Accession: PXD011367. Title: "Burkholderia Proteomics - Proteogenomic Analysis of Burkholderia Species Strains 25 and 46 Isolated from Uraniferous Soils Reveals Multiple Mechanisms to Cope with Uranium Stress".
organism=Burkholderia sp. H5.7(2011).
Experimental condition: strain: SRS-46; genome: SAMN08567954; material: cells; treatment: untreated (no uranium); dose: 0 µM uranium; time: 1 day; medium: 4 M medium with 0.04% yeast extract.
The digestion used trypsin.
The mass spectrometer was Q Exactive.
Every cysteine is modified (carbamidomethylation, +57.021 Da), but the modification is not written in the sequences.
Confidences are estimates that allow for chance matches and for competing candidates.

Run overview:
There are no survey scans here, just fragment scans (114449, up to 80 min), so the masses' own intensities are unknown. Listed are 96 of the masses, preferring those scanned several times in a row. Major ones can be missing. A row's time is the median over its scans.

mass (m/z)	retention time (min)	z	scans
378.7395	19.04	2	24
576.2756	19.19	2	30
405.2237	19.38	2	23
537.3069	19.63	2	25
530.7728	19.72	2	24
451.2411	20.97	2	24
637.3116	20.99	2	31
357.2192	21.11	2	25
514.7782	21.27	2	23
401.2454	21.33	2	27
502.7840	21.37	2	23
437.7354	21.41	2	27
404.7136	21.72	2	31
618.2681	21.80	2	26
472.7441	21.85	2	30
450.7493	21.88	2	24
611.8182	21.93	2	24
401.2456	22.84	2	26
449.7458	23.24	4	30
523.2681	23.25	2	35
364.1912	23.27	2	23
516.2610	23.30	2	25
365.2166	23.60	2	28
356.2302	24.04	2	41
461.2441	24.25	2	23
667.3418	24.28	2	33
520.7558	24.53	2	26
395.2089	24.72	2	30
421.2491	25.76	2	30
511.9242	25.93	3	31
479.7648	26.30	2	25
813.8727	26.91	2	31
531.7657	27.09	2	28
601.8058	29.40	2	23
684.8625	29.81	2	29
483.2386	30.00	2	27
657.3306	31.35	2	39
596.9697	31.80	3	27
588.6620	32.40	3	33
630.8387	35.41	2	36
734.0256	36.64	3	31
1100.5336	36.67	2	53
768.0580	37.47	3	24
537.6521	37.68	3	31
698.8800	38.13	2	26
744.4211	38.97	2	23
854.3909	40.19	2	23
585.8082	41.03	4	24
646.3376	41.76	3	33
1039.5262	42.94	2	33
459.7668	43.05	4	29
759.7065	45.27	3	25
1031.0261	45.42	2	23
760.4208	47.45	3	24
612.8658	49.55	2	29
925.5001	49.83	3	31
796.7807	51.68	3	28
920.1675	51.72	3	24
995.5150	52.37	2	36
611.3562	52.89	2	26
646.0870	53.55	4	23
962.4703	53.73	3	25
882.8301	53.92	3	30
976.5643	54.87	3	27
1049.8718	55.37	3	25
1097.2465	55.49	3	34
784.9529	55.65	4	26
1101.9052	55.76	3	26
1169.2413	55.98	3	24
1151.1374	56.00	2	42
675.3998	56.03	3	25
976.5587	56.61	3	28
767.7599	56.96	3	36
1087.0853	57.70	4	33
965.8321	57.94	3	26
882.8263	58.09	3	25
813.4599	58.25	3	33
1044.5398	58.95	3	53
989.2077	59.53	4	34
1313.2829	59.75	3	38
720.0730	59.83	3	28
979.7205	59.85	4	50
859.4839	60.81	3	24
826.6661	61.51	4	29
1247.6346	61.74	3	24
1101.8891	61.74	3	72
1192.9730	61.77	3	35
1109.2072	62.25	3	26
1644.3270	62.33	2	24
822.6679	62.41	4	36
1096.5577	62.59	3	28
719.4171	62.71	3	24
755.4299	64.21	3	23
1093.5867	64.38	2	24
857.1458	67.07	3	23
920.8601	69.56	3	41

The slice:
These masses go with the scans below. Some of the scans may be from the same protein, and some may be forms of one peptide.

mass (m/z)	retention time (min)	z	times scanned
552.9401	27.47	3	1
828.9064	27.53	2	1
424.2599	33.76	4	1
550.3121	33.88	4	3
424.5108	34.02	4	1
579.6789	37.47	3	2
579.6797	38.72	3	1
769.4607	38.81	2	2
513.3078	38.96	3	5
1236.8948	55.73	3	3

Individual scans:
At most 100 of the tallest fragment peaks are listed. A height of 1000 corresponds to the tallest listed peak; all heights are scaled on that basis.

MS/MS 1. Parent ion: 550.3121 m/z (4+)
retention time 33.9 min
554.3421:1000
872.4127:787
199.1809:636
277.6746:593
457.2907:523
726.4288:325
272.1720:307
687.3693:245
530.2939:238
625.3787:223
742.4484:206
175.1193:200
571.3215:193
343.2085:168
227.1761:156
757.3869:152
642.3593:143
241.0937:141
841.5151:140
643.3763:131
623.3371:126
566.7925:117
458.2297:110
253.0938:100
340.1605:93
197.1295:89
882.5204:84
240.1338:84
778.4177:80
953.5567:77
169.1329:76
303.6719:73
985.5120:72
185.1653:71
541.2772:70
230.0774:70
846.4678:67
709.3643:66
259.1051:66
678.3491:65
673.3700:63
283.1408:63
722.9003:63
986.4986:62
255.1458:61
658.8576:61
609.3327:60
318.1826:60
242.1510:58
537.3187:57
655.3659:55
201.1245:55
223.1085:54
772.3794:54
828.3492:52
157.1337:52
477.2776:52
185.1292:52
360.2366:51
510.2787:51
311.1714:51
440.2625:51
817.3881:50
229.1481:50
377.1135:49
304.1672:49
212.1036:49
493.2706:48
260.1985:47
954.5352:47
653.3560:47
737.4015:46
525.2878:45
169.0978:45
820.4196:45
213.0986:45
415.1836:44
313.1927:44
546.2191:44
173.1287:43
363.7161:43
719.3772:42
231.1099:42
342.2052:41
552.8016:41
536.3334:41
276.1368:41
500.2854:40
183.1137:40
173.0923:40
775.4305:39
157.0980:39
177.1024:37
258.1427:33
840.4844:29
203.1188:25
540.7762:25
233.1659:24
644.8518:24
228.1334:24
Peaks accounted for:
mz,ion
175.1193,y(1)+ +R
360.2366,y(3)+ +GK
457.2907,y(4)+ +P
229.1481,y(4)++
554.3421,y(5)+ +P
277.6746,y(5)++
625.3787,y(6)+ +A
313.1927,y(6)++
726.4288,y(7)+ +T
363.7161,y(7)++
882.5204,y(9)+ +GV
953.5567,y(10)+ +A
477.2776,y(10)++
230.0774,b(2)+ +DN
377.1135,b(3)+ +M[Oxidation]
985.5120,b(9)+
566.7925,b(10)++ +F
623.3371,b(11)++ +I
658.8576,b(12)++ +A
687.3693,b(13)++ +G
525.2878,b(15)+++ +VT
343.2085,y(3)-NH3+
440.2625,y(4)-NH3+
537.3187,y(5)-NH3+
778.4177,b(15)-H2O++
157.0980,int(VG)
157.1337,int(IA-CO)
169.0978,int(AP)
169.1329,int(PV-CO)
173.0923,int(TA)
173.1287,int(VT-CO)
183.1137,int(VT-H2O)
185.1292,int(IA)
197.1295,int(PV)
201.1245,int(VT)
228.1334,int(AGV)
242.1510,int(IAG)
276.1368,int(M[Oxidation]K)
304.1672,int(VGF)
318.1826,int(GFI)
500.2854,int(PVVGF)
Suggested sequence: DNM[Oxidation]KKPVVGFIAGVTAPPGKR
Match probability: 99%
From: Succinate--CoA ligase [ADP-forming] subunit alpha (sucD, A0A1R1JDN7, Burkholderia ubonensis)

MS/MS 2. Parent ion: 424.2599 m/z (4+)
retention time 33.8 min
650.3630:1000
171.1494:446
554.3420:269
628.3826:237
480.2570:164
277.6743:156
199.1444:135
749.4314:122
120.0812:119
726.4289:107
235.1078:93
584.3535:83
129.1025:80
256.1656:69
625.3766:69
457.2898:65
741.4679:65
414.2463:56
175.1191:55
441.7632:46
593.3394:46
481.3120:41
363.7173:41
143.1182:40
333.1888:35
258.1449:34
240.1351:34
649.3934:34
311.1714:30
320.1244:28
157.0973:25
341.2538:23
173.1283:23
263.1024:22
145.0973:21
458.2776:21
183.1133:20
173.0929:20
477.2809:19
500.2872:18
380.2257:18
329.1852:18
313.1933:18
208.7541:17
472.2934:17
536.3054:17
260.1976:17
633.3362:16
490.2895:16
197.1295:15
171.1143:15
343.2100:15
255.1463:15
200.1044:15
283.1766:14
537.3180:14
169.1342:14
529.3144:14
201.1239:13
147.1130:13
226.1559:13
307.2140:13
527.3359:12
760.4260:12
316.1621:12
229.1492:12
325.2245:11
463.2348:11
Against scan 1, the neutral mass is about 504.21 Da lighter. Shared peaks include that scan's y(4)++, y(5)+, y(5)++, y(6)+, y(6)++, y(7)+, y(7)++ and y(10)++. Moved by the same mass: scan 1's b(9)+ to 481.3120 (b(5)+ here).
Peaks accounted for:
mz,ion
175.1191,y(1)+ +R
457.2898,y(4)+ +PGK
229.1492,y(4)++
554.3420,y(5)+ +P
277.6743,y(5)++
625.3766,y(6)+ +A
313.1933,y(6)++
726.4289,y(7)+ +T
363.7173,y(7)++
441.7632,y(9)++ +GV
477.2809,y(10)++ +A
490.2895,y(15)+++
226.1559,b(2)+ +KP
325.2245,b(3)+ +V
481.3120,b(5)+ +VG
628.3826,b(6)+ +F
741.4679,b(7)+ +I
343.2100,y(3)-NH3+
537.3180,y(5)-NH3+
307.2140,b(3)-H2O+
240.1351,int(GVT-H2O)
256.1656,int(VVG)
258.1449,int(GVT)
283.1766,int(PGK)
329.1852,int(AGVT)
500.2872,int(PVVGF)
120.0812,imm F
Suggested sequence: KPVVGFIAGVTAPPGKR
Match probability: 99%
From: Succinate--CoA ligase [ADP-forming] subunit alpha (sucD, A0A1R1JDN7, Burkholderia ubonensis)

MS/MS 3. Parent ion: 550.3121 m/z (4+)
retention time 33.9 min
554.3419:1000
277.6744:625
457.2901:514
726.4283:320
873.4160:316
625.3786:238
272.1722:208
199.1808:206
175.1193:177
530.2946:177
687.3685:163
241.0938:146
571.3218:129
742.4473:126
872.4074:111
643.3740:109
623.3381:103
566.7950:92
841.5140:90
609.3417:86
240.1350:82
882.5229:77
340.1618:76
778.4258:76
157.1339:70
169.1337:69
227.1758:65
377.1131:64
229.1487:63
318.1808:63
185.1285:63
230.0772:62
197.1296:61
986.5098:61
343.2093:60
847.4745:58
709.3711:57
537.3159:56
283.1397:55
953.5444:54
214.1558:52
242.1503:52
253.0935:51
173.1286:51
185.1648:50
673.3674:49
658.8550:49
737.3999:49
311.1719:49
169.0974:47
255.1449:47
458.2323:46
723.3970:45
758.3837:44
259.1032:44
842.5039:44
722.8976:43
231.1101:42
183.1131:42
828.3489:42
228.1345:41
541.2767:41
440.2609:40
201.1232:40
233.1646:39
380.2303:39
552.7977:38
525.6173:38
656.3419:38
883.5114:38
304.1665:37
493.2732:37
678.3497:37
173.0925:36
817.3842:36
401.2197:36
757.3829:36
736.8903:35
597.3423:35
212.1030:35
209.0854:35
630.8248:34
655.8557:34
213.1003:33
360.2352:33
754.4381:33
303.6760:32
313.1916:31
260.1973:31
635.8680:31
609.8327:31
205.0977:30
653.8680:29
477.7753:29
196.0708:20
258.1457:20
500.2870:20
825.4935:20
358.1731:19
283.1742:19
Same precursor as scan 1 and at about the same time. Shared peaks include that scan's y(4)++, y(5)+, y(5)++, y(6)+, y(6)++, y(7)+, y(9)+ and y(10)+.
Peaks accounted for:
mz,ion
175.1193,y(1)+ +R
360.2352,y(3)+ +GK
457.2901,y(4)+ +P
229.1487,y(4)++
554.3419,y(5)+ +P
277.6744,y(5)++
625.3786,y(6)+ +A
313.1916,y(6)++
726.4283,y(7)+ +T
825.4935,y(8)+ +V
882.5229,y(9)+ +G
953.5444,y(10)+ +A
635.8680,y(13)++ +GFI
230.0772,b(2)+ +DN
377.1131,b(3)+ +M[Oxidation]
566.7950,b(10)++
623.3381,b(11)++ +I
658.8550,b(12)++ +A
687.3685,b(13)++ +G
343.2093,y(3)-NH3+
440.2609,y(4)-NH3+
537.3159,y(5)-NH3+
778.4258,b(15)-H2O++
157.1339,int(IA-CO)
169.0974,int(AP)
169.1337,int(PV-CO)
173.0925,int(TA)
173.1286,int(VT-CO)
183.1131,int(VT-H2O)
185.1285,int(IA)
197.1296,int(PV)
201.1232,int(VT)
205.0977,int(GF)
228.1345,int(AGV)
240.1350,int(GVT-H2O)
242.1503,int(IAG)
258.1457,int(GVT)
283.1742,int(PGK)
304.1665,int(VGF)
318.1808,int(GFI)
380.2303,int(PPGK)
500.2870,int(PVVGF)
Suggested sequence: DNM[Oxidation]KKPVVGFIAGVTAPPGKR
Match probability: 99%
From: Succinate--CoA ligase [ADP-forming] subunit alpha (sucD, A0A1R1JDN7, Burkholderia ubonensis)

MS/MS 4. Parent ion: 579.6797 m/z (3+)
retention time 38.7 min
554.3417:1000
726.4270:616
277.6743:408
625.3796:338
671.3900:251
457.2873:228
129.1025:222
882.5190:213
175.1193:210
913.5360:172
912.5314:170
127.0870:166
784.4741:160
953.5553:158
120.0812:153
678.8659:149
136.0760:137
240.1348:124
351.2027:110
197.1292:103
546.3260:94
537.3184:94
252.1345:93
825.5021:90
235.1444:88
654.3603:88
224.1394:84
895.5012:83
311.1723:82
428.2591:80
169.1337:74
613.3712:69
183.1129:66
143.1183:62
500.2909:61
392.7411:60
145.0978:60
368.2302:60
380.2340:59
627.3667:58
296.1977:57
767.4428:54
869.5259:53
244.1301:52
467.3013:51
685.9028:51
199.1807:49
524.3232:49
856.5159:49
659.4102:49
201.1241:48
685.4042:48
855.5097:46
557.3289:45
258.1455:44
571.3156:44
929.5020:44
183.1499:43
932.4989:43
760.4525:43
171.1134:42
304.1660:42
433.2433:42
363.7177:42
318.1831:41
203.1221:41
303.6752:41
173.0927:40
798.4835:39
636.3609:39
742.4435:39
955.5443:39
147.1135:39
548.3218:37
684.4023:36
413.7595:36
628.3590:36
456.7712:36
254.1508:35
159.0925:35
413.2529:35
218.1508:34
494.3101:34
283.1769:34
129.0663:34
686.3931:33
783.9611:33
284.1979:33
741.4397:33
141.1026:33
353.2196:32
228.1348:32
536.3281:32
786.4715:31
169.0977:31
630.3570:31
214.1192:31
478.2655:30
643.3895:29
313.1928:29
Peaks accounted for:
mz,ion
175.1193,y(1)+ +R
457.2873,y(4)+ +PGK
554.3417,y(5)+ +P
277.6743,y(5)++
625.3796,y(6)+ +A
313.1928,y(6)++
726.4270,y(7)+ +T
363.7177,y(7)++
825.5021,y(8)+ +V
413.2529,y(8)++
882.5190,y(9)+ +G
953.5553,y(10)+ +A
685.4042,y(14)++
368.2302,b(3)+ +[Carbamyl]-KPV
467.3013,b(4)+ +V
524.3232,b(5)+ +G
671.3900,b(6)+ +F
784.4741,b(7)+ +I
392.7411,b(7)++
855.5097,b(8)+ +A
428.2591,b(8)++
912.5314,b(9)+ +G
456.7712,b(9)++
537.3184,y(5)-NH3+
252.1345,b(2)-NH3+
351.2027,b(3)-NH3+
254.1508,b(5)-NH3++
654.3603,b(6)-NH3+
767.4428,b(7)-NH3+
895.5012,b(9)-NH3+
129.0663,int(AG)
141.1026,int(AP-CO)
145.0978,int(TA-CO)
169.0977,int(AP)
169.1337,int(PV-CO)
173.0927,int(TA)
183.1129,int(VT-H2O)
197.1292,int(PV)
201.1241,int(VT)
228.1348,int(AGV)
240.1348,int(GVT-H2O)
258.1455,int(GVT)
283.1769,int(PGK)
296.1977,int(PVV)
304.1660,int(VGF)
318.1831,int(GFI)
353.2196,int(PVVG)
500.2909,int(PVVGF)
613.3712,int(PVVGFI)
120.0812,imm F
685.9028,y(14)++ M+1
856.5159,b(8)+ M+1
913.5360,b(9)+ M+1
Suggested sequence: [Carbamyl]-KPVVGFIAGVTAPPGKR
Match probability: 35%
Alternatives: another sequence or form (65%)
From: Succinate--CoA ligase [ADP-forming] subunit alpha (sucD, A0A1R1JDN7, Burkholderia ubonensis), if the peptide is right

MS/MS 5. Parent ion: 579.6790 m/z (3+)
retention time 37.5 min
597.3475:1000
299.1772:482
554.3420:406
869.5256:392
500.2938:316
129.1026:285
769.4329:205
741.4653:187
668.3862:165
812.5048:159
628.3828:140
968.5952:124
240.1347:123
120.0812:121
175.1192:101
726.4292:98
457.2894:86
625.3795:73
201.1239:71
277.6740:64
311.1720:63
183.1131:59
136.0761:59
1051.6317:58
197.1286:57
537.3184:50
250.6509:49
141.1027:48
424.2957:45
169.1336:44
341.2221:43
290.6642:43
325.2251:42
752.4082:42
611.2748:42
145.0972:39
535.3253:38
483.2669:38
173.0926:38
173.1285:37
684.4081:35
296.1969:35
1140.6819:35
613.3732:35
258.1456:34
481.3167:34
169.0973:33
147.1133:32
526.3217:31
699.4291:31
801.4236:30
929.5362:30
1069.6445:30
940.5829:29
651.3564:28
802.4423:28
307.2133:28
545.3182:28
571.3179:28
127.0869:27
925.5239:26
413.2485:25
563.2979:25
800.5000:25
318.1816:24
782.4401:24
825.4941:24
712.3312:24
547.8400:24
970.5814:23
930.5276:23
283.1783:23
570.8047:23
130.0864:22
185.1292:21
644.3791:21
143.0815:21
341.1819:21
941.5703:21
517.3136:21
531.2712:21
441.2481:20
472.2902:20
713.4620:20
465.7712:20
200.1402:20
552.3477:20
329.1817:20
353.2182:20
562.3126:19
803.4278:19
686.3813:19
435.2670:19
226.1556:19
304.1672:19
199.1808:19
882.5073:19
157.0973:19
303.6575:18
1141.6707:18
Compared with scan 2, the neutral mass is about 43.00 Da heavier. Recurring here: that scan's b(2)+, b(3)+, b(5)+, b(6)+, b(7)+ and y(1)+. Shifted by that mass, divided by the ion's charge: that scan's y(4)+ to 500.2938, y(4)++ to 250.6509, y(5)+ to 597.3475, y(5)++ to 299.1772, y(6)+ to 668.3862.
Peaks accounted for:
mz,ion
175.1192,y(1)+ +R
500.2938,y(4)+ +PGK[Carbamyl]
250.6509,y(4)++
597.3475,y(5)+ +P
299.1772,y(5)++
668.3862,y(6)+ +A
769.4329,y(7)+ +T
925.5239,y(9)+ +GV
226.1556,b(2)+ +KP
325.2251,b(3)+ +V
424.2957,b(4)+ +V
481.3167,b(5)+ +G
628.3828,b(6)+ +F
741.4653,b(7)+ +I
812.5048,b(8)+ +A
869.5256,b(9)+ +G
435.2670,b(9)++
968.5952,b(10)+ +V
1069.6445,b(11)+ +T
535.3253,b(11)++
1140.6819,b(12)+ +A
483.2669,y(4)-NH3+
290.6642,y(5)-NH3++
651.3564,y(6)-NH3+
752.4082,y(7)-NH3+
307.2133,b(3)-H2O+
1051.6317,b(11)-H2O+
526.3217,b(11)-H2O++
129.1026,int(VG-CO)
141.1027,int(AP-CO)
145.0972,int(TA-CO)
157.0973,int(VG)
169.0973,int(AP)
169.1336,int(PV-CO)
173.0926,int(TA)
173.1285,int(VT-CO)
183.1131,int(VT-H2O)
185.1292,int(IA)
197.1286,int(PV)
201.1239,int(VT)
240.1347,int(GVT-H2O)
258.1456,int(GVT)
296.1969,int(PVV)
304.1672,int(VGF)
318.1816,int(GFI)
329.1817,int(AGVT)
341.2221,int(IAGV)
353.2182,int(PVVG)
613.3732,int(PVVGFI)
120.0812,imm F
Suggested sequence: KPVVGFIAGVTAPPGK[Carbamyl]R
Match probability: 90%
From: Succinate--CoA ligase [ADP-forming] subunit alpha (sucD, A0A1R1JDN7, Burkholderia ubonensis)

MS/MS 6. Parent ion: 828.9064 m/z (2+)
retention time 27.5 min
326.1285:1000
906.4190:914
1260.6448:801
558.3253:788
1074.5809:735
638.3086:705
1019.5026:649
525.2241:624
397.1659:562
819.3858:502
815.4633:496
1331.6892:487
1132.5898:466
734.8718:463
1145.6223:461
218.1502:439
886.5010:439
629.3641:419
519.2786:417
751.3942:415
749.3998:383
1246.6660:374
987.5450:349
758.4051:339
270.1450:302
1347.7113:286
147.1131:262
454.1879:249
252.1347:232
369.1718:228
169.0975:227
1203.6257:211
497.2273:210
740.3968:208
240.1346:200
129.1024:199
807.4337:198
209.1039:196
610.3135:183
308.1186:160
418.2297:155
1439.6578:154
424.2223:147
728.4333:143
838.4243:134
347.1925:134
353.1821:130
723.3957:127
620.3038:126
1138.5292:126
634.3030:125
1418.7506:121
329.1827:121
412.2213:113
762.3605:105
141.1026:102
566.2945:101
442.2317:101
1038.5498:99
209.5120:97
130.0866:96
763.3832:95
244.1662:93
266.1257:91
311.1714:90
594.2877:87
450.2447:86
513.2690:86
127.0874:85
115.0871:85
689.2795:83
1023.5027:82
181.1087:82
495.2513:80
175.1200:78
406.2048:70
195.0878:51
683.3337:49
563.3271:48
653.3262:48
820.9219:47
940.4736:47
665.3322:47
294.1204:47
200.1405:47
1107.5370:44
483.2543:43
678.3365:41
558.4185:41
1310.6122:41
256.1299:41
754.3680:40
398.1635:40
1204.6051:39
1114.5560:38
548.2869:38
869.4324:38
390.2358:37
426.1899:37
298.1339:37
Peaks accounted for:
mz,ion
147.1131,y(1)+ +K
218.1502,y(2)+ +A
347.1925,y(3)+ +E
418.2297,y(4)+ +A
519.2786,y(5)+ +T
634.3030,y(6)+ +D
762.3605,y(8)+ +GA
819.3858,y(9)+ +G
906.4190,y(10)+ +S
1019.5026,y(11)+ +I
1132.5898,y(12)+ +L
1203.6257,y(13)+ +A
1260.6448,y(14)+ +G
1331.6892,y(15)+ +A
734.8718,y(16)++ +H
763.3832,y(17)++ +G
326.1285,b(3)+ +MGH
397.1659,b(4)+ +A
454.1879,b(5)+ +G
525.2241,b(6)+ +A
638.3086,b(7)+ +L
751.3942,b(8)+ +I
838.4243,b(9)+ +S
1023.5027,b(12)+ +GGA
1138.5292,b(13)+ +D
1310.6122,b(15)+ +TA
1439.6578,b(16)+ +E
129.1024,y(1)-H2O+
130.0866,y(1)-NH3+
200.1405,y(2)-H2O+
329.1827,y(3)-H2O+
308.1186,b(3)-H2O+
298.1339,a(3)+
369.1718,a(4)+
426.1899,a(5)+
497.2273,a(6)+
610.3135,a(7)+
723.3957,a(8)+
181.1087,int(HA-CO)
195.0878,int(GH)
209.1039,int(HA)
266.1257,int(GHA)
Suggested sequence: MGHAGALISGGADTAEAK
Match probability: 99%
From: Succinate--CoA ligase [ADP-forming] subunit alpha (sucD, A0A1R1JDN7, Burkholderia ubonensis)
Probable second peptide in the scan: AAPATTASTASVAPASGVK (2+), giving b(3)+ 240.1346, b(4)+ 311.1714, y(4)+ 390.2358, b(5)+ 412.2213, b(6)+ 513.2690, y(6)+ 558.3253, y(7)+ 629.3641, y(8)+ 728.4333, y(9)+ 815.4633, y(10)+ 886.5010, y(11)+ 987.5450, y(12)+ 1074.5809, y(13)+ 1145.6223, y(14)+ 1246.6660, y(15)+ 1347.7113, y(16)+ 1418.7506

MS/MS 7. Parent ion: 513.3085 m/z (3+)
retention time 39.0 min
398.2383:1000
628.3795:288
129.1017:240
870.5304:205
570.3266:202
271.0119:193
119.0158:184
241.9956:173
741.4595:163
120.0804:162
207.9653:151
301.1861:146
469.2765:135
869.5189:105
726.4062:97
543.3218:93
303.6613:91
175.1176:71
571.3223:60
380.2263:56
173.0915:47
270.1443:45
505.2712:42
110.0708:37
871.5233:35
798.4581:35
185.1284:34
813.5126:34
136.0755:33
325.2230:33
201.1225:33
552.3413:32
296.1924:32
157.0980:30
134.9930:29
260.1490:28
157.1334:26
Relative to scan 2, this peptide measures about 156.11 Da lighter. Recurring here: that scan's b(3)+, b(6)+ and b(7)+. Shifted by that mass: that scan's y(4)+ to 301.1861 (y(3)+ here), y(5)+ to 398.2383 (y(4)+ here), y(6)+ to 469.2765 (y(5)+ here), y(7)+ to 570.3266 (y(6)+ here).
Peaks accounted for:
mz,ion
301.1861,y(3)+ +PGK
398.2383,y(4)+ +P
469.2765,y(5)+ +A
570.3266,y(6)+ +T
726.4062,y(8)+ +GV
325.2230,b(3)+ +KPV
628.3795,b(6)+ +VGF
741.4595,b(7)+ +I
869.5189,b(9)+ +AG
129.1017,y(1)-H2O+
380.2263,y(4)-H2O+
157.0980,int(VG)
157.1334,int(IA-CO)
173.0915,int(TA)
185.1284,int(IA)
201.1225,int(VT)
270.1443,int(TAP)
120.0804,imm F
Suggested sequence: KPVVGFIAGVTAPPGK
Match probability: 99%
From: Succinate--CoA ligase [ADP-forming] subunit alpha (sucD, A0A1R1JDN7, Burkholderia ubonensis)

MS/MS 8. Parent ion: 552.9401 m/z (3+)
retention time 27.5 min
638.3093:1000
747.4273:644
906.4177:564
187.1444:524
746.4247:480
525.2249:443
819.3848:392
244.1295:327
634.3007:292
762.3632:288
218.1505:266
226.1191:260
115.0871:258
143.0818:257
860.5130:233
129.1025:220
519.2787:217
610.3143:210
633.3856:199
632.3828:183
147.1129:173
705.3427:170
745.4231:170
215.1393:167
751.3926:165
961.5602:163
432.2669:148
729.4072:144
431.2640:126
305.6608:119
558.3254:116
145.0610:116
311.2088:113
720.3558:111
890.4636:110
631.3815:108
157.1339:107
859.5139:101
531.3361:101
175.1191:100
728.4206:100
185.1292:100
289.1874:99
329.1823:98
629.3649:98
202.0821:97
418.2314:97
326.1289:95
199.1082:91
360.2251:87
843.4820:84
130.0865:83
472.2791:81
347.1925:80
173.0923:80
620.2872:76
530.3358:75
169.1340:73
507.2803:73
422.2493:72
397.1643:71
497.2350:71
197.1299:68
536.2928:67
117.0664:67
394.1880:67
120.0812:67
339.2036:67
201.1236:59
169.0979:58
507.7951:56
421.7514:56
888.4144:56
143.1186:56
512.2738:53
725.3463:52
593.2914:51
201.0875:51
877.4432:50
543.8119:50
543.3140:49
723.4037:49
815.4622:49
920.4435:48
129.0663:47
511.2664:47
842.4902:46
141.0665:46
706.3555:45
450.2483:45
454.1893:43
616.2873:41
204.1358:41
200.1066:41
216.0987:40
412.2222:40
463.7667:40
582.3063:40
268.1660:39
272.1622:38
Same neutral mass as scan 6, in a different charge state and at about the same time. Shared peaks include scan 6's y(2)+, y(3)+, y(4)+, y(5)+, y(6)+, y(8)+, y(9)+ and y(10)+.
Peaks accounted for:
mz,ion
147.1129,y(1)+ +K
218.1505,y(2)+ +A
347.1925,y(3)+ +E
418.2314,y(4)+ +A
519.2787,y(5)+ +T
634.3007,y(6)+ +D
705.3427,y(7)+ +A
762.3632,y(8)+ +G
819.3848,y(9)+ +G
906.4177,y(10)+ +S
326.1289,b(3)+ +MGH
397.1643,b(4)+ +A
454.1893,b(5)+ +G
525.2249,b(6)+ +A
638.3093,b(7)+ +L
751.3926,b(8)+ +I
129.1025,y(1)-H2O+
130.0865,y(1)-NH3+
201.1236,y(2)-NH3+
329.1823,y(3)-H2O+
888.4144,y(10)-H2O+
877.4432,b(10)-H2O+
610.3143,a(7)+
202.0821,int(SGG)
Suggested sequence: MGHAGALISGGADTAEAK
Match probability: 99%
From: Succinate--CoA ligase [ADP-forming] subunit alpha (sucD, A0A1R1JDN7, Burkholderia ubonensis)
Probable second peptide in the scan: AAPATTASTASVAPASGVK (3+), giving b(2)+ 143.0818, b(5)+ 412.2222, y(6)+ 558.3254, y(7)+ 629.3649, y(9)+ 815.4622

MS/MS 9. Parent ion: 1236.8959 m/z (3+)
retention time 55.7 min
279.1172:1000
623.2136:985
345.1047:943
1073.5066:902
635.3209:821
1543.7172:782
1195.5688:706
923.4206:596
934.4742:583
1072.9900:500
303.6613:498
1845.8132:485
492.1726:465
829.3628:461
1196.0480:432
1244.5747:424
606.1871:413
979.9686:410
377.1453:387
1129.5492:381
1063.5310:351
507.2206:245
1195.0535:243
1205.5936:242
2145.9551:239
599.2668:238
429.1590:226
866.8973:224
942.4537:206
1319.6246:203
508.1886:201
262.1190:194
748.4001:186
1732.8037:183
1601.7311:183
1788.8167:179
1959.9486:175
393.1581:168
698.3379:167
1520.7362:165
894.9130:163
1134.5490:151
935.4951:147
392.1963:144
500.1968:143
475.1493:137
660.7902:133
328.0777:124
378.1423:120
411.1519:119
Peaks accounted for:
mz,ion
392.1963,y(3)+ +NMK
507.2206,y(4)+ +D
635.3209,y(5)+ +K
748.4001,y(6)+ +I
934.4742,y(7)+ +W
1063.5310,y(8)+ +E
1134.5490,y(9)+ +A
1205.5936,y(10)+ +A
1319.6246,y(11)+ +N
1788.8167,y(16)+
894.9130,y(16)++
1845.8132,y(17)+ +G
923.4206,y(17)++
979.9686,y(18)++ +I
1072.9900,y(20)++ +GE
1129.5492,y(21)++ +I
1195.0535,y(22)++ +M
1244.5747,y(23)++ +V
1543.7172,y(29)++
279.1172,b(2)+ +MF
393.1581,b(3)+ +N
508.1886,b(4)+ +D
623.2136,b(5)+ +D
1601.7311,b(30)++
606.1871,b(5)-NH3+
262.1190,int(FN)
345.1047,int(NDD)
377.1453,int(FND)
429.1590,int(DPDT)
492.1726,int(FNDD)
500.1968,int(PDTDA)
599.2668,int(PDTDAV)
Suggested sequence: MFNDDPDTDAVVMIGEIGGPDEANAAEWIKDNMK
Match probability: 99%
From: Succinate--CoA ligase [ADP-forming] subunit alpha (sucD, A0A1R1JDN7, Burkholderia ubonensis)

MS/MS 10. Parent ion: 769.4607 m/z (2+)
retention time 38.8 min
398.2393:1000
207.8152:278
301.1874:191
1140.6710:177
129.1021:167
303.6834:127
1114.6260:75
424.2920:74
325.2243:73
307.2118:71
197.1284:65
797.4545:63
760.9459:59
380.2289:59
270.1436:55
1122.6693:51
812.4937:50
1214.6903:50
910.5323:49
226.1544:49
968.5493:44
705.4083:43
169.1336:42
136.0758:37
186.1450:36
Same neutral mass as scan 7, in a different charge state and at about the same time. The peaks in common include that scan's b(3)+, y(3)+ and y(4)+.
Peaks accounted for:
mz,ion
301.1874,y(3)+ +PGK
398.2393,y(4)+ +P
797.4545,y(9)+
910.5323,y(10)+ +I
1114.6260,y(12)+ +GF
705.4083,y(15)++ +PVV
226.1544,b(2)+ +KP
325.2243,b(3)+ +V
424.2920,b(4)+ +V
812.4937,b(8)+
1140.6710,b(12)+
129.1021,y(1)-H2O+
380.2289,y(4)-H2O+
307.2118,b(3)-H2O+
1122.6693,b(12)-H2O+
760.9459,prec-NH3++
169.1336,int(PV-CO)
197.1284,int(PV)
270.1436,int(TAP)
Suggested sequence: KPVVGFIAGVTAPPGK
Match probability: 99%
From: Succinate--CoA ligase [ADP-forming] subunit alpha (sucD, A0A1R1JDN7, Burkholderia ubonensis)

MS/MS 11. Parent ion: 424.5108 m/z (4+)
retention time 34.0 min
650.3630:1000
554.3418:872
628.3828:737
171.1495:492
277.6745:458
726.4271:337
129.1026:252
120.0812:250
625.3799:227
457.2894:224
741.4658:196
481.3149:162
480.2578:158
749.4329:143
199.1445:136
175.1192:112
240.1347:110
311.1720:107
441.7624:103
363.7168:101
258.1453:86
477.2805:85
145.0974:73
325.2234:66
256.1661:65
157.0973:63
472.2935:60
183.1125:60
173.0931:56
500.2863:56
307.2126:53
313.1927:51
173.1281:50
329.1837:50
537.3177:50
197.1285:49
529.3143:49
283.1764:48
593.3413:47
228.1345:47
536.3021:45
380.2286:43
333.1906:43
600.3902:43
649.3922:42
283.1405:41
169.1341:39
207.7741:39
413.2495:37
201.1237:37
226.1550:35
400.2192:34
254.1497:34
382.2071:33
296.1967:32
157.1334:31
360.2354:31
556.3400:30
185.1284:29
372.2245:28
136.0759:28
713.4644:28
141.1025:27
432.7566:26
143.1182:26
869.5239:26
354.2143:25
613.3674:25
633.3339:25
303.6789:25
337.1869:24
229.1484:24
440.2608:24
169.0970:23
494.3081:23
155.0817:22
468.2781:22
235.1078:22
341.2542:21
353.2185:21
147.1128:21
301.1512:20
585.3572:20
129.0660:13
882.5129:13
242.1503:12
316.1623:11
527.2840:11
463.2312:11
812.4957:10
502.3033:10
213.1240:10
Peaks accounted for:
mz,ion
175.1192,y(1)+ +R
360.2354,y(3)+ +GK
457.2894,y(4)+ +P
229.1484,y(4)++
554.3418,y(5)+ +P
277.6745,y(5)++
625.3799,y(6)+ +A
313.1927,y(6)++
726.4271,y(7)+ +T
363.7168,y(7)++
413.2495,y(8)++ +V
882.5129,y(9)+ +G
441.7624,y(9)++
477.2805,y(10)++ +A
226.1550,b(2)+ +KP
325.2234,b(3)+ +V
481.3149,b(5)+ +VG
628.3828,b(6)+ +F
741.4658,b(7)+ +I
869.5239,b(9)+ +AG
440.2608,y(4)-NH3+
537.3177,y(5)-NH3+
432.7566,y(9)-H2O++
468.2781,y(10)-H2O++
307.2126,b(3)-H2O+
600.3902,a(6)+
129.0660,int(AG)
129.1026,int(VG-CO)
141.1025,int(AP-CO)
145.0974,int(TA-CO)
155.0817,int(PG)
157.0973,int(VG)
157.1334,int(IA-CO)
169.0970,int(AP)
169.1341,int(PV-CO)
171.1495,int(VV-CO)
173.0931,int(TA)
173.1281,int(VT-CO)
183.1125,int(VT-H2O)
185.1284,int(IA)
197.1285,int(PV)
199.1445,int(VV)
201.1237,int(VT)
228.1345,int(AGV)
240.1347,int(GVT-H2O)
242.1503,int(IAG)
256.1661,int(VVG)
258.1453,int(GVT)
283.1764,int(PGK)
296.1967,int(PVV)
329.1837,int(AGVT)
353.2185,int(PVVG)
380.2286,int(PPGK)
500.2863,int(PVVGF)
613.3674,int(PVVGFI)
120.0812,imm F
Suggested sequence: KPVVGFIAGVTAPPGKR via the M+1 peak
Match probability: 99%
From: Succinate--CoA ligase [ADP-forming] subunit alpha (sucD, A0A1R1JDN7, Burkholderia ubonensis)

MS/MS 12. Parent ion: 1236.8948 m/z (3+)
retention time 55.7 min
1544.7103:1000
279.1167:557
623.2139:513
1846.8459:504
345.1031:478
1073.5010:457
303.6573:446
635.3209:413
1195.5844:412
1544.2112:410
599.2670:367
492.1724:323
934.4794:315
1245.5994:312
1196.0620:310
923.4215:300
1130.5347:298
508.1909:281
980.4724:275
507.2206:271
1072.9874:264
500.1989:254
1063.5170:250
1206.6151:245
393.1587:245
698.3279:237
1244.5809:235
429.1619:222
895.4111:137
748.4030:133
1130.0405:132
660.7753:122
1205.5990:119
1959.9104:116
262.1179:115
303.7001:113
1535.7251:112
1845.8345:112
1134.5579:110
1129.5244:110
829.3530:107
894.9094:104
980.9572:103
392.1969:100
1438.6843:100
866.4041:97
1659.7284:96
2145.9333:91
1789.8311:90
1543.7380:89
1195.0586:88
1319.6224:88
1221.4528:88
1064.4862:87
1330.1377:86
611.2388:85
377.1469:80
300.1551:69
Same precursor as scan 9 and at about the same time. Shared peaks include that scan's y(16)++, y(17)+, y(17)++, y(20)++, y(21)++, y(22)++, y(23)++ and y(29)++.
Peaks accounted for:
mz,ion
392.1969,y(3)+ +NMK
507.2206,y(4)+ +D
635.3209,y(5)+ +K
748.4030,y(6)+ +I
934.4794,y(7)+ +W
1063.5170,y(8)+ +E
1134.5579,y(9)+ +A
1205.5990,y(10)+ +A
1319.6224,y(11)+ +N
866.4041,y(15)++
894.9094,y(16)++ +G
1845.8345,y(17)+ +G
923.4215,y(17)++
1072.9874,y(20)++ +GEI
1129.5244,y(21)++ +I
1195.0586,y(22)++ +M
1244.5809,y(23)++ +V
1543.7380,y(29)++
279.1167,b(2)+ +MF
393.1587,b(3)+ +N
508.1909,b(4)+ +D
623.2139,b(5)+ +D
1221.4528,b(11)+
1064.4862,y(20)-NH3++
300.1551,int(IGE)
345.1031,int(NDD)
377.1469,int(FND)
429.1619,int(DPDT)
492.1724,int(FNDD)
500.1989,int(PDTDA)
599.2670,int(PDTDAV)
895.4111,y(16)++ M+1
Suggested sequence: MFNDDPDTDAVVMIGEIGGPDEANAAEWIKDNMK
Match probability: 99%
From: Succinate--CoA ligase [ADP-forming] subunit alpha (sucD, A0A1R1JDN7, Burkholderia ubonensis)

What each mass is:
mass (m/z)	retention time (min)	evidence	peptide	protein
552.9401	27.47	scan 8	MGHAGALISGGADTAEAK	sucD
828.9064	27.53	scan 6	MGHAGALISGGADTAEAK	sucD
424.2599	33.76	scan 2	KPVVGFIAGVTAPPGKR	sucD
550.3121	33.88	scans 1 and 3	DNM[Oxidation]KKPVVGFIAGVTAPPGKR	sucD
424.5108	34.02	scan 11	KPVVGFIAGVTAPPGKR via the M+1 peak	sucD
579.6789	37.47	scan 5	KPVVGFIAGVTAPPGK[Carbamyl]R	sucD
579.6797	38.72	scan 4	[Carbamyl]-KPVVGFIAGVTAPPGKR (only a guess)	sucD, if the peptide is right
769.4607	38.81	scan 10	KPVVGFIAGVTAPPGK	sucD
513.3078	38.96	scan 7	KPVVGFIAGVTAPPGK	sucD
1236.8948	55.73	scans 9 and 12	MFNDDPDTDAVVMIGEIGGPDEANAAEWIKDNMK	sucD

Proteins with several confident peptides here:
- Scans 1, 2, 3, 5, 6, 7, 8, 9, 10, 11 and 12: 5 peptides of Succinate--CoA ligase [ADP-forming] subunit alpha (sucD, A0A1R1JDN7, Burkholderia ubonensis). These scans cover residues 199-267 of its 293 residues. Scan 4 may belong here too.